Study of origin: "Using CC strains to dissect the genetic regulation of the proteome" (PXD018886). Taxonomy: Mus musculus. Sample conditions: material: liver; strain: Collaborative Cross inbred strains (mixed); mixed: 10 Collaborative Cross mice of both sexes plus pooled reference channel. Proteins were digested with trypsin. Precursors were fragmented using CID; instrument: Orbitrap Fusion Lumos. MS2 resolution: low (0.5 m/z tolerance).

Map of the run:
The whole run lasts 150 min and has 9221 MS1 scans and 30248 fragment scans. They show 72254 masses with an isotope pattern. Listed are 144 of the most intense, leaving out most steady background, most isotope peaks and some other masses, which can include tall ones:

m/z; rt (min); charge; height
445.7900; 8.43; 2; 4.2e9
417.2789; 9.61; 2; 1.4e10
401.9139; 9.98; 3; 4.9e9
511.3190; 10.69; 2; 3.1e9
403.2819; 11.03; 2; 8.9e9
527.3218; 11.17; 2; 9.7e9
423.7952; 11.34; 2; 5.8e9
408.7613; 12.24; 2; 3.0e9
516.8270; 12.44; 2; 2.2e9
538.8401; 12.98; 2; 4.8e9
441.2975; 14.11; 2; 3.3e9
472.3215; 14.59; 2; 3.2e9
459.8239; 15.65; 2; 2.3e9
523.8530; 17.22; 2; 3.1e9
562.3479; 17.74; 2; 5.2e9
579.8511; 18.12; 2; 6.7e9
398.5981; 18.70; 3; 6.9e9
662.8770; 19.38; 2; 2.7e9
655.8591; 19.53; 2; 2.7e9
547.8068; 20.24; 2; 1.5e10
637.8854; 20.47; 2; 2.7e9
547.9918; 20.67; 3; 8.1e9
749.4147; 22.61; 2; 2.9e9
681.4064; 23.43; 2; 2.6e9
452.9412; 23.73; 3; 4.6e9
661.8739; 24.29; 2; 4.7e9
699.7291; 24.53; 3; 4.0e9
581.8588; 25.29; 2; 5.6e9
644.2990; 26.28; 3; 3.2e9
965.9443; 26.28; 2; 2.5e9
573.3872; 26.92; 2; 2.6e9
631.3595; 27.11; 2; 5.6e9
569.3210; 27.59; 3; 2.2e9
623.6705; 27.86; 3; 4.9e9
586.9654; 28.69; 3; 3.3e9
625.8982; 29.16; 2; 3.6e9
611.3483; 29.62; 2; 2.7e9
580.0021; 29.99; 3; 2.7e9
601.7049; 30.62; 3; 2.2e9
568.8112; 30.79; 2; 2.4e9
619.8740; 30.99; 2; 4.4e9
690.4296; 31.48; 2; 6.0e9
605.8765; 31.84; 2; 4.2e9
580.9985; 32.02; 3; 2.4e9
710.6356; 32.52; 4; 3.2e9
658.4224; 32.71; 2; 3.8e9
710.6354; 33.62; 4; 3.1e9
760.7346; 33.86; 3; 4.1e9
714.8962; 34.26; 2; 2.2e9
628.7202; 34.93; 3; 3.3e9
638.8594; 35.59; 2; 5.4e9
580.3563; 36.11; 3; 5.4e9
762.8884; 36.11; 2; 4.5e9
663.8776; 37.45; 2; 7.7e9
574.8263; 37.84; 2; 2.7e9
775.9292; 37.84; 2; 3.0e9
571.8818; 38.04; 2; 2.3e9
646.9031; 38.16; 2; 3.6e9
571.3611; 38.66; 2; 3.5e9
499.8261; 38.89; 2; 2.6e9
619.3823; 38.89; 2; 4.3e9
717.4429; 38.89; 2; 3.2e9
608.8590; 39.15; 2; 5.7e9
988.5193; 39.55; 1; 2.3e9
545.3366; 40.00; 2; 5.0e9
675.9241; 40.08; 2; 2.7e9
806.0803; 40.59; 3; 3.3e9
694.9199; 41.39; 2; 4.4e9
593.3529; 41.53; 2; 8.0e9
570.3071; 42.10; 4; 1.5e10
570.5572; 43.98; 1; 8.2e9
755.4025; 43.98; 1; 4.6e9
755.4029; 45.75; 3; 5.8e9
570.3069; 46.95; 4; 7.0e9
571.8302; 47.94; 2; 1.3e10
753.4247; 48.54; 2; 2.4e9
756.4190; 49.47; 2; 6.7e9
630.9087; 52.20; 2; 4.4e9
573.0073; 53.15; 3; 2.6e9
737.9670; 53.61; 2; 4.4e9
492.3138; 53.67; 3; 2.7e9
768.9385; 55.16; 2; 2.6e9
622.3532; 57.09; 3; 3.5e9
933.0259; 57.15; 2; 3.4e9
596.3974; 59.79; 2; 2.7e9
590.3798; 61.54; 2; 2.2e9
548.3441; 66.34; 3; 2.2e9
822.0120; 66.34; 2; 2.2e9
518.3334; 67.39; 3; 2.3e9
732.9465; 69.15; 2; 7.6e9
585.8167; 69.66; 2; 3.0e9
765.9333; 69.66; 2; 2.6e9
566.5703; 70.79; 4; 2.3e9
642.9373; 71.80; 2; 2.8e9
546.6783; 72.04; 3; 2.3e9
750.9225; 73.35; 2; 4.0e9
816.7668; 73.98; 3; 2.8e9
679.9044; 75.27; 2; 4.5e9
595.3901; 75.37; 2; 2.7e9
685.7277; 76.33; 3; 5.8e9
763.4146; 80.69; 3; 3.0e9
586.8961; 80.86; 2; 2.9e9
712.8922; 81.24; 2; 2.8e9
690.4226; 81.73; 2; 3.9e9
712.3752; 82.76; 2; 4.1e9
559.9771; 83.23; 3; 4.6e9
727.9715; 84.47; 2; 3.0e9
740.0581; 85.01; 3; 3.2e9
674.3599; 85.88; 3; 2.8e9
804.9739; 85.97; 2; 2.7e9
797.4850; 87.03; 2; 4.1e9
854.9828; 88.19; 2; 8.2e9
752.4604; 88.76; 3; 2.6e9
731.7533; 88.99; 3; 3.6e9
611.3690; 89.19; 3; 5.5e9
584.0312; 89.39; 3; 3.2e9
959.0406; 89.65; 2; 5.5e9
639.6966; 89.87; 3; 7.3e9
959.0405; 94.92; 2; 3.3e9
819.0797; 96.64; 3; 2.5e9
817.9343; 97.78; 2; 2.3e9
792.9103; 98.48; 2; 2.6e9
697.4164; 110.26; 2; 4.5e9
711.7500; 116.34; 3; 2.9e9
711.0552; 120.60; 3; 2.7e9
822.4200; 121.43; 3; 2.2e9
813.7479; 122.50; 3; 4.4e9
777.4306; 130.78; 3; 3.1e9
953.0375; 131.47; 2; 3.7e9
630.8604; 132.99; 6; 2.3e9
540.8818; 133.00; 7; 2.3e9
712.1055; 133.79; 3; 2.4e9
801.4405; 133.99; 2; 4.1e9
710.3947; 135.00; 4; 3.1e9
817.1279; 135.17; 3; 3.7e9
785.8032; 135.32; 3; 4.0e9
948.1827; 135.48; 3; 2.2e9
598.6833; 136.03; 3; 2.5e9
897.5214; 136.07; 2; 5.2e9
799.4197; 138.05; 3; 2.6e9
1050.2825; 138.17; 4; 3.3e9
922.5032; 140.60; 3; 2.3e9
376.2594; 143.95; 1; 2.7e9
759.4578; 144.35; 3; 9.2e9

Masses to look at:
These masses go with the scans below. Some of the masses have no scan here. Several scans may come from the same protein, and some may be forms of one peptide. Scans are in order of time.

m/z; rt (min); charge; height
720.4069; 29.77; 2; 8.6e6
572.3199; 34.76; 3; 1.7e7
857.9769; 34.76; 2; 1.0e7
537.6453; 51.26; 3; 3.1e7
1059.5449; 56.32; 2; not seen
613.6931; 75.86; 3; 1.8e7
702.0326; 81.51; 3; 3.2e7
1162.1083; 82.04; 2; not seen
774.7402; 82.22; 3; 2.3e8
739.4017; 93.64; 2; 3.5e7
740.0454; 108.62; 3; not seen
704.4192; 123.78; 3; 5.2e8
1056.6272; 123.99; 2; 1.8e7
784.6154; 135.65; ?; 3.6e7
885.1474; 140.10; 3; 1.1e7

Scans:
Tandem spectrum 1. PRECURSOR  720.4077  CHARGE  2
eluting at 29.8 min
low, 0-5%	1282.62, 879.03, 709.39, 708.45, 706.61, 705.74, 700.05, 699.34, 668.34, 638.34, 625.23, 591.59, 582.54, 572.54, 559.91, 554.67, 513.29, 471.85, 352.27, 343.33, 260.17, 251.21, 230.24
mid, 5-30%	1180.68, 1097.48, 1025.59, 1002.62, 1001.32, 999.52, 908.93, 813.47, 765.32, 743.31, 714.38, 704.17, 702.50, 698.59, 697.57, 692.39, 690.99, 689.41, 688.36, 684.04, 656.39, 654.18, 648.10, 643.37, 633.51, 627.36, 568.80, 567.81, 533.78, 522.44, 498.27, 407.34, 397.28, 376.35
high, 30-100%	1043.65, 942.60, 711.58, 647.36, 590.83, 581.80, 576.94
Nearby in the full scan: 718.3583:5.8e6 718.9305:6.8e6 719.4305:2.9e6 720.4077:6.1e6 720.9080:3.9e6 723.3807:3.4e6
Fragment assignments:
  260.17 y(2)
  397.28 y(3)
  498.27 y(4)
  627.36 y(5)
  1097.48 y(10)
  343.33 b(1)
  572.54 b(3)
  643.37 b(4)
  714.38 b(5)
  813.47 b(6)
  942.60 b(7)
  1043.65 b(8)
  1180.68 b(9)
  590.83 b(9) 2+
  647.36 b(10) 2+
  708.45 y(6)-H2O
  697.57 b(5)-NH3
  1025.59 b(8)-H2O
  711.58 precursor-H2O 2+
  698.59 b(5)-NH3 13C
Top hit: (tmt)-LTQAAVETHLQ (confident)
Source protein: Atypical kinase COQ8A, mitochondrial (Coq8a, Q60936)

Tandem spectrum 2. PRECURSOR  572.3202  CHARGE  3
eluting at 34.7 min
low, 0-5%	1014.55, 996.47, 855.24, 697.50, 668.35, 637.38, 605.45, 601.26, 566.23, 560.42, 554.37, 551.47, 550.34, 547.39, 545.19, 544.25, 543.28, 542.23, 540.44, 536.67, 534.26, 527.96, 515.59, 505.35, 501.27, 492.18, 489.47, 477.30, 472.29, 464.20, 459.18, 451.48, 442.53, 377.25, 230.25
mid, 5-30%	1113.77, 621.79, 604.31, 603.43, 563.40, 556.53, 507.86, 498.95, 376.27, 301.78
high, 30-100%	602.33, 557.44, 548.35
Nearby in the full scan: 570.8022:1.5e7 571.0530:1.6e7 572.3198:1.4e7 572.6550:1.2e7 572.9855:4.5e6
Fragment assignments:
  376.27 y(1)
  505.35 y(2)
  602.33 y(3)
  301.78 y(3) 2+
  556.53 y(8) 2+
  464.20 b(6) 2+
  1113.77 b(8)
  557.44 b(8) 2+
  547.39 y(8)-H2O 2+
  548.35 b(8)-H2O 2+
  498.95 b(7)-H2O 2+ or y(7)-H2O 2+
  377.25 y(1) 13C
  603.43 y(3) 13C
Top hit: (tmt)-C(cam)LTPPESVPEK(tmt) (confident)
Source protein: N-acetylgalactosamine-6-sulfatase (Galns, Q571E4)

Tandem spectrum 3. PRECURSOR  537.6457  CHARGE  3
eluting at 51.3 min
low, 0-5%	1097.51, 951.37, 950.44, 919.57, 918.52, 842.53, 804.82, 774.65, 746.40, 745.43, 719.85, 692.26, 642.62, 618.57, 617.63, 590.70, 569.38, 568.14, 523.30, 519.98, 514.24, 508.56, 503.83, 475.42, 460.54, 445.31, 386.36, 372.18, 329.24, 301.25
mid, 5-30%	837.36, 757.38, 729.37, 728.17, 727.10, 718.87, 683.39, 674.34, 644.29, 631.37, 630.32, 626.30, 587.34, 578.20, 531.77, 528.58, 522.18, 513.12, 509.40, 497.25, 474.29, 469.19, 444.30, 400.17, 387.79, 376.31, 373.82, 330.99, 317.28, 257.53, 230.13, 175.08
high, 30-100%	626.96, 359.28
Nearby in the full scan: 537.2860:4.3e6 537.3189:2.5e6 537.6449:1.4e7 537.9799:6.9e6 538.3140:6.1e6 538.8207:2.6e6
Fragment assignments:
  175.08 y(1)
  359.28 y(3)
  474.29 y(4)
  587.34 y(5)
  674.34 y(6)
  837.36 y(7)
  950.44 y(8)
  1097.51 y(9)
  386.36 b(1)
  387.79 b(4) 2+
  513.12 b(6) 2+
  626.96 b(8) 2+
  683.39 b(9) 2+
  718.87 b(10) 2+
  497.25 b(2)-NH3
  531.77 precursor-H2O 3+
  951.37 y(8) 13C
Top hit: (tmt)-RQFIYSLDLAR (confident)
Source protein: GDP-L-fucose synthase (Gfus, P23591)

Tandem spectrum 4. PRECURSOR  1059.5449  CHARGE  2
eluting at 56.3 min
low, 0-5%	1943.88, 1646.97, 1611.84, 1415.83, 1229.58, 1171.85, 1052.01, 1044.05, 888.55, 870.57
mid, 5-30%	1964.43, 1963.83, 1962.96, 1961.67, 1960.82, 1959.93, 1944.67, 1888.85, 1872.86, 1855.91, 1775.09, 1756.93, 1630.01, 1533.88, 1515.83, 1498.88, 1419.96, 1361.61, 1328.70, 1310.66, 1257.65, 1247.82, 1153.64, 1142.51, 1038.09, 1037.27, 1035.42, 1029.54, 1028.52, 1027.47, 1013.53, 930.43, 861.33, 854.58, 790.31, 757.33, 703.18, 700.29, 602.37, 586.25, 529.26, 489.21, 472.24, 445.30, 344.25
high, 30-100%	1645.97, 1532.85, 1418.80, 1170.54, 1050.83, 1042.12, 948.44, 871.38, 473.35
Fragment assignments:
  489.21 y(4)
  602.37 y(5)
  703.18 y(6)
  790.31 y(7)
  861.33 y(8)
  948.44 y(9)
  1247.82 y(11)
  1361.61 y(12)
  1418.80 y(13)
  1532.85 y(14)
  1645.97 y(15)
  1775.09 y(16)
  344.25 b(1)
  473.35 b(2)
  586.25 b(3)
  700.29 b(4)
  757.33 b(5)
  871.38 b(6)
  1170.54 b(8)
  1257.65 b(9)
  1328.70 b(10)
  1415.83 b(11)
  1630.01 b(13)
  1872.86 b(15)
  1943.88 b(16)
  472.24 y(4)-NH3
  930.43 y(9)-H2O
  1515.83 y(14)-NH3
  1756.93 y(16)-H2O
  854.58 b(6)-NH3
  1153.64 b(8)-NH3
  1310.66 b(10)-H2O
  1498.88 b(12)-H2O
  1611.84 b(13)-H2O
  1855.91 b(15)-NH3
  445.30 a(2)
  1029.54 a(7)
  1142.51 a(8)
  1050.83 precursor-H2O 2+
  1419.96 y(13) 13C
  1533.88 y(14) 13C
  1646.97 y(15) 13C
Top hit: (tmt)-NEINGNWISASTINEAR (confident)
Source protein: Programmed cell death protein 4 (Pdcd4, Q61823)

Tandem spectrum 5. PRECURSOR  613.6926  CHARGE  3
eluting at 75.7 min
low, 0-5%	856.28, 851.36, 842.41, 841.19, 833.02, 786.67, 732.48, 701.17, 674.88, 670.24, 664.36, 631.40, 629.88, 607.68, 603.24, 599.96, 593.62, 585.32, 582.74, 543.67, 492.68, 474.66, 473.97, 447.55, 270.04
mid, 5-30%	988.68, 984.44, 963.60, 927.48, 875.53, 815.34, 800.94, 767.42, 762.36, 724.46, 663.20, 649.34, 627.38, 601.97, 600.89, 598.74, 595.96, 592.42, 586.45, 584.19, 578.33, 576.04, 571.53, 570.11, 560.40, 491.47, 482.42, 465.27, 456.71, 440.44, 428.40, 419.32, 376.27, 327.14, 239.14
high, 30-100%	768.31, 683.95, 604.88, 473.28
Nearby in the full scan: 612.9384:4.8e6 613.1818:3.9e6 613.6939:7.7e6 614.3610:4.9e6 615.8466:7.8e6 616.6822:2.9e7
Fragment assignments:
  376.27 y(1)
  473.28 y(2)
  586.45 y(3)
  428.40 y(6) 2+
  456.71 y(7) 2+
  578.33 y(10) 2+
  927.48 b(7)
  984.44 b(8)
  627.38 b(11) 2+
  683.95 b(12) 2+
Top hit: (tmt)-EVLLGDAGPGDLPK(tmt) (confident)
Source protein: Acetyl-coenzyme A transporter 1 (Slc33a1, Q99J27)

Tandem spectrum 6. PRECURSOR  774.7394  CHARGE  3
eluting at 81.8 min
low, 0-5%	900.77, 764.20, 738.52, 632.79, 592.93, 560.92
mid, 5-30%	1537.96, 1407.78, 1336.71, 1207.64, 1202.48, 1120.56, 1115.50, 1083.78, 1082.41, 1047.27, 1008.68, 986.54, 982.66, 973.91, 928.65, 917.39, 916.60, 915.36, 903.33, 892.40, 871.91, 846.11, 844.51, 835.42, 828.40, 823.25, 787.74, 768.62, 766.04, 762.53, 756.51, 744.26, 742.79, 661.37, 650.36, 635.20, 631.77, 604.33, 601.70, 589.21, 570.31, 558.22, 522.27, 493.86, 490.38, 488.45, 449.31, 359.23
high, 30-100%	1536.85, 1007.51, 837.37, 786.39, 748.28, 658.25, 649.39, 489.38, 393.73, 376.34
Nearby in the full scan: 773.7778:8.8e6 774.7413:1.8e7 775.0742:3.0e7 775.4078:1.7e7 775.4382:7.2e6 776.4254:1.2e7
Fragment assignments:
  376.34 y(1)
  489.38 y(2)
  649.39 y(3)
  786.39 y(4)
  393.73 y(4) 2+
  915.36 y(5)
  986.54 y(6)
  493.86 y(6) 2+
  1115.50 y(7)
  558.22 y(7) 2+
  1202.48 y(8)
  601.70 y(8) 2+
  658.25 y(9) 2+
  744.26 y(11) 2+
  787.74 y(12) 2+
  844.51 y(13) 2+
  982.66 y(15) 2+
  359.23 b(1)
  522.27 b(2)
  635.20 b(3)
  748.28 b(4)
  835.42 b(5)
  1007.51 b(7)
  1120.56 b(8)
  560.92 b(8) 2+
  1207.64 b(9)
  604.33 b(9) 2+
  1336.71 b(10)
  1407.78 b(11)
  1536.85 b(12)
  837.37 b(13) 2+
  917.39 b(14) 2+
  973.91 b(15) 2+
  592.93 y(8)-H2O 2+
  828.40 b(13)-H2O 2+
  490.38 y(2) 13C
  650.36 y(3) 13C
  1008.68 b(7) 13C
  1537.96 b(12) 13C
Top hit: (tmt)-EYLLSGDISEAEHC(cam)LK(tmt) (confident)
Source protein: Programmed cell death protein 4 (Pdcd4, Q61823)

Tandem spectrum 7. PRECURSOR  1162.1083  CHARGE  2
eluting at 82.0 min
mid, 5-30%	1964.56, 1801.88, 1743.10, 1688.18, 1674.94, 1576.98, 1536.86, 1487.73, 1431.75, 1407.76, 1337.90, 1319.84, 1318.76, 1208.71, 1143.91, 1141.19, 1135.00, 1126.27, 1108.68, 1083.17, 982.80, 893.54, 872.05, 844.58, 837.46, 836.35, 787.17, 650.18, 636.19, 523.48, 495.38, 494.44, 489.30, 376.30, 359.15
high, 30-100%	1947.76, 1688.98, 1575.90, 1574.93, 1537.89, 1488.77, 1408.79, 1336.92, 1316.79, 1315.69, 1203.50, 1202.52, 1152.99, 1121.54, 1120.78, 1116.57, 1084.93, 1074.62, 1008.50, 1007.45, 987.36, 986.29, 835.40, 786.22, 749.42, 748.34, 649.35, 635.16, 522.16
Fragment assignments:
  376.30 y(1)
  489.30 y(2)
  649.35 y(3)
  786.22 y(4)
  986.29 y(6)
  1202.52 y(8)
  1315.69 y(9)
  1487.73 y(11)
  1574.93 y(12)
  844.58 y(13) 2+
  982.80 y(15) 2+
  359.15 b(1)
  522.16 b(2)
  635.16 b(3)
  748.34 b(4)
  835.40 b(5)
  1007.45 b(7)
  1120.78 b(8)
  1407.76 b(11)
  1536.86 b(12)
  837.46 b(13) 2+
  1318.76 b(10)-H2O
  494.44 a(2)
  636.19 b(3) 13C
  650.18 y(3) 13C
  749.42 b(4) 13C
  787.17 y(4) 13C
  836.35 b(5) 13C
  1008.50 b(7) 13C
Top hit: (tmt)-EYLLSGDISEAEHC(cam)LK(tmt) with an M+1 precursor (confident)
Source protein: Programmed cell death protein 4 (Pdcd4, Q61823)

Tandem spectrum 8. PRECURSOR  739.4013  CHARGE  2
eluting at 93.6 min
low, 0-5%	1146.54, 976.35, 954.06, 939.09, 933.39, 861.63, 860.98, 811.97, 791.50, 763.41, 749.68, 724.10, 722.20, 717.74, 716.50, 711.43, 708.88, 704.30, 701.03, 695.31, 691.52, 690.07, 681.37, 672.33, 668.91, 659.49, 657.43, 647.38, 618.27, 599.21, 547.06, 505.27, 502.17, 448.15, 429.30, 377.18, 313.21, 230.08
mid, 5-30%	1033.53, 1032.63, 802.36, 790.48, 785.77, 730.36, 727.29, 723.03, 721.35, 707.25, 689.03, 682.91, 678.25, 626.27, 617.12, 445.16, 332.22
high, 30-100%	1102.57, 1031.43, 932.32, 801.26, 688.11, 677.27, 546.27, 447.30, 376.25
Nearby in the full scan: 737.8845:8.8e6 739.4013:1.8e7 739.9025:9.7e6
Fragment assignments:
  376.25 y(1)
  447.30 y(2)
  546.27 y(3)
  677.27 y(4)
  790.48 y(5)
  861.63 y(6)
  1033.53 y(8)
  1146.54 y(9)
  647.38 y(10) 2+
  682.91 y(11) 2+
  445.16 b(4)
  502.17 b(5)
  617.12 b(6)
  688.11 b(7)
  801.26 b(8)
  932.32 b(9)
  1031.43 b(10)
  1102.57 b(11)
  429.30 y(2)-H2O
  599.21 b(6)-H2O
  730.36 precursor-H2O 2+
  377.18 y(1) 13C
  448.15 y(2) 13C
  618.27 b(6) 13C
  678.25 y(4) 13C
  689.03 b(7) 13C
  791.50 y(5) 13C
  802.36 b(8) 13C
  933.39 b(9) 13C
  1032.63 b(10) 13C
Top hit: (ac)-AAM(ox)LGDAIMVAK(tmt) (confident)
Source protein: Atypical kinase COQ8A, mitochondrial (Coq8a, Q60936)

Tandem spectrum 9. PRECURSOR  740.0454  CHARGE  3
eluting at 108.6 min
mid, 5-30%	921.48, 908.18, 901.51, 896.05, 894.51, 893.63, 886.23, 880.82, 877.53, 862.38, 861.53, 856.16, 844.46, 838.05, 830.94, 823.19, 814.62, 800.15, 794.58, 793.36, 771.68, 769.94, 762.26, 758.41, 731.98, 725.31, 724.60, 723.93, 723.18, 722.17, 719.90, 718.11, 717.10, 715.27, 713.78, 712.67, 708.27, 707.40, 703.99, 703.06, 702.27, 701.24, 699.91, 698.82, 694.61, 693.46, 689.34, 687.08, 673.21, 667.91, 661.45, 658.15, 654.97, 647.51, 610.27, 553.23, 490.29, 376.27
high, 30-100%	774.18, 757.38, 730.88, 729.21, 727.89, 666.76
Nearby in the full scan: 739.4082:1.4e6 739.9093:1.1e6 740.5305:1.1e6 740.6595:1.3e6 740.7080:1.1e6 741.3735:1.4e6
Fragment assignments:
  490.29 y(4)
  757.38 y(7)
  886.23 y(8)
  717.10 b(5)
  774.18 b(6)
  553.23 b(9) 2+
  610.27 b(10) 2+
  666.76 b(11) 2+
  730.88 b(12) 2+
  921.48 b(16) 2+ or b(7)
  758.41 y(7) 13C
Top hit: (tmt)-DEDAGGFIANLEPVALSDR (probable)
Source protein: Exosome complex component RRP4 (Exosc2, Q8VBV3)

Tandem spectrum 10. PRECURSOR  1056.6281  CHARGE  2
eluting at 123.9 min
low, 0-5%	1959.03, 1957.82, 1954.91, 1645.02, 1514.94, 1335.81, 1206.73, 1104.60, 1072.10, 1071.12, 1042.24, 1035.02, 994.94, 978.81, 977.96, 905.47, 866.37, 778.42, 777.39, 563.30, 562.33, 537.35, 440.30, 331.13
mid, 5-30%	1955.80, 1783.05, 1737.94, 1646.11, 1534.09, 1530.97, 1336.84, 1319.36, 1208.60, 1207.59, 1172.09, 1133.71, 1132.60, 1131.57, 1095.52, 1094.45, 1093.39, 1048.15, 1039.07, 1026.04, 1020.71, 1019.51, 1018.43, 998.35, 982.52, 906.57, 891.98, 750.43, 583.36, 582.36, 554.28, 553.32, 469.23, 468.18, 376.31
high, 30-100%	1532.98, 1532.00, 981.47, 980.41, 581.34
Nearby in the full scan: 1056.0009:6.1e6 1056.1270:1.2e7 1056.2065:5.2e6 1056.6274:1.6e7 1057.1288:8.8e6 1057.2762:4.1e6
Fragment assignments:
  376.31 y(1)
  562.33 y(2)
  980.41 y(6)
  1093.39 y(7)
  1206.73 y(8)
  1530.97 y(11)
  331.13 b(1)
  468.18 b(2)
  581.34 b(3)
  777.39 b(5)
  905.47 b(6)
  1018.43 b(7)
  1131.57 b(8)
  866.37 y(5)-NH3
  563.30 b(3)-H2O
  1532.00 b(12)-H2O
  440.30 a(2)
  553.32 a(3)
Top hit: (tmt)-THLPVQLLPSSFWK(tmt) with an M+1 precursor (possible); else (tmt)-THLPVQ(deam)LLPSSFWK(tmt) (possible)
A deamidated peptide is hard to tell from a heavier isotope of the unmodified one.
Source protein: Sulfotransferase 1 family member D1 (Sult1d1, Q3UZZ6)

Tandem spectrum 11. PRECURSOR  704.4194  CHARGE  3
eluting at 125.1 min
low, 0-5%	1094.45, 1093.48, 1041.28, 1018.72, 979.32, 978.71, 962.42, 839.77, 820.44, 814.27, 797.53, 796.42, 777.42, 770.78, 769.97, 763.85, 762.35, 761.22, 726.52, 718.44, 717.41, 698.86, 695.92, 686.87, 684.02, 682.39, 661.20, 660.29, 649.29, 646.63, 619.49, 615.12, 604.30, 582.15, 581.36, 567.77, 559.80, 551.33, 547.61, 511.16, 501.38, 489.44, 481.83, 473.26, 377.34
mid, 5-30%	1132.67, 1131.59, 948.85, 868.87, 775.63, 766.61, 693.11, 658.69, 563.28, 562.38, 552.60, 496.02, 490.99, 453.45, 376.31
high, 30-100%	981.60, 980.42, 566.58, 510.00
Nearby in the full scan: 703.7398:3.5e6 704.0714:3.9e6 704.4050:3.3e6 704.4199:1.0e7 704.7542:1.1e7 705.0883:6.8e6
Fragment assignments:
  376.31 y(1)
  562.38 y(2)
  796.42 y(4)
  980.42 y(6)
  490.99 y(6) 2+
  1093.48 y(7)
  717.41 y(10) 2+
  581.36 b(3)
  777.42 b(5)
  453.45 b(6) 2+
  510.00 b(7) 2+
  1131.59 b(8)
  566.58 b(8) 2+
  615.12 b(9) 2+
  775.63 b(12) 2+
  962.42 y(6)-H2O
  693.11 b(11)-H2O 2+
  377.34 y(1) 13C
  797.53 y(4) 13C
  981.60 y(6) 13C
Top hit: (tmt)-THLPVQLLPSSFWK(tmt) (confident)
Source protein: Sulfotransferase 1 family member D1 (Sult1d1, Q3UZZ6)

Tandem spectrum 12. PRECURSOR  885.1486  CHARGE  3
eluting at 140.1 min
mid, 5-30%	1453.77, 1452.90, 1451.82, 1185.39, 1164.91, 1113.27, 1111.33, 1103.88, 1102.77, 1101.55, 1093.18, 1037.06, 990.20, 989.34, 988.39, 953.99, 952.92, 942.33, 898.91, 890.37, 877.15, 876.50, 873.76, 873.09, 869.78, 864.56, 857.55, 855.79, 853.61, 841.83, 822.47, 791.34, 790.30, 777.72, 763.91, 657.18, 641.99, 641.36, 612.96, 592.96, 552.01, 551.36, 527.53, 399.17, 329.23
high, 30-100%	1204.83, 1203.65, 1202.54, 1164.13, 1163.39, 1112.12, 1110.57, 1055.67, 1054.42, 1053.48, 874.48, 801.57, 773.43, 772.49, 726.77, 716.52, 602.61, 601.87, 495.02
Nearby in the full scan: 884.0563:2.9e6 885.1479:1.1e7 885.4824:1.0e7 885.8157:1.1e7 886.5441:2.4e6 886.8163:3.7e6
Fragment assignments:
  657.18 y(6)
  1053.48 y(10)
  1110.57 y(11)
  1451.82 y(14)
  726.77 y(14) 2+
  790.30 b(5)
  988.39 b(7)
  1101.55 b(8)
  1202.54 b(9)
  1055.67 b(18) 2+
  1163.39 b(20) 2+
  329.23 y(3) or y(6) 2+
  772.49 b(12) 2+ or y(7)
  989.34 b(7) 13C
  1054.42 y(10) 13C
Top hit: (tmt)-AM(ox)NLDVVLTPMLGPALDLNTPGR (confident)
Source protein: Fatty-acid amide hydrolase 1 (Faah, O08914)

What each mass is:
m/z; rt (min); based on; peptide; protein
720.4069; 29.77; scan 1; (tmt)-LTQAAVETHLQ; Coq8a
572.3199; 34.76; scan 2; (tmt)-C(cam)LTPPESVPEK(tmt); Galns
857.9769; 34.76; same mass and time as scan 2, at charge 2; (tmt)-C(cam)LTPPESVPEK(tmt); Galns
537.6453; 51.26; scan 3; (tmt)-RQFIYSLDLAR; Gfus
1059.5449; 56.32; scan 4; (tmt)-NEINGNWISASTINEAR; Pdcd4
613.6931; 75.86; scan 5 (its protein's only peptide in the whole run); (tmt)-EVLLGDAGPGDLPK(tmt); Slc33a1 (rests on one peptide)
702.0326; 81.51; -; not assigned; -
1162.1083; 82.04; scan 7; (tmt)-EYLLSGDISEAEHC(cam)LK(tmt) with an M+1 precursor; Pdcd4
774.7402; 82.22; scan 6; (tmt)-EYLLSGDISEAEHC(cam)LK(tmt); Pdcd4
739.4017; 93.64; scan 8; (ac)-AAM(ox)LGDAIMVAK(tmt); Coq8a
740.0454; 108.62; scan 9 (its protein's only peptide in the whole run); (tmt)-DEDAGGFIANLEPVALSDR; Exosc2 (rests on one peptide)
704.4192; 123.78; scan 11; (tmt)-THLPVQLLPSSFWK(tmt); Sult1d1
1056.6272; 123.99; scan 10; (tmt)-THLPVQLLPSSFWK(tmt) with an M+1 precursor (uncertain); Sult1d1
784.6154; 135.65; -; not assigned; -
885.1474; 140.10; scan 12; (tmt)-AM(ox)NLDVVLTPMLGPALDLNTPGR; Faah

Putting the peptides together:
- Scans 1 and 8: 2 peptides of Atypical kinase COQ8A, mitochondrial (Coq8a, Q60936). These scans cover residues 2-13 and 18-28 of its 645 residues.
- Scans 4, 6 and 7: 2 peptides of Programmed cell death protein 4 (Pdcd4, Q61823). These scans cover residues 38-54 and 337-352 of its 469 residues.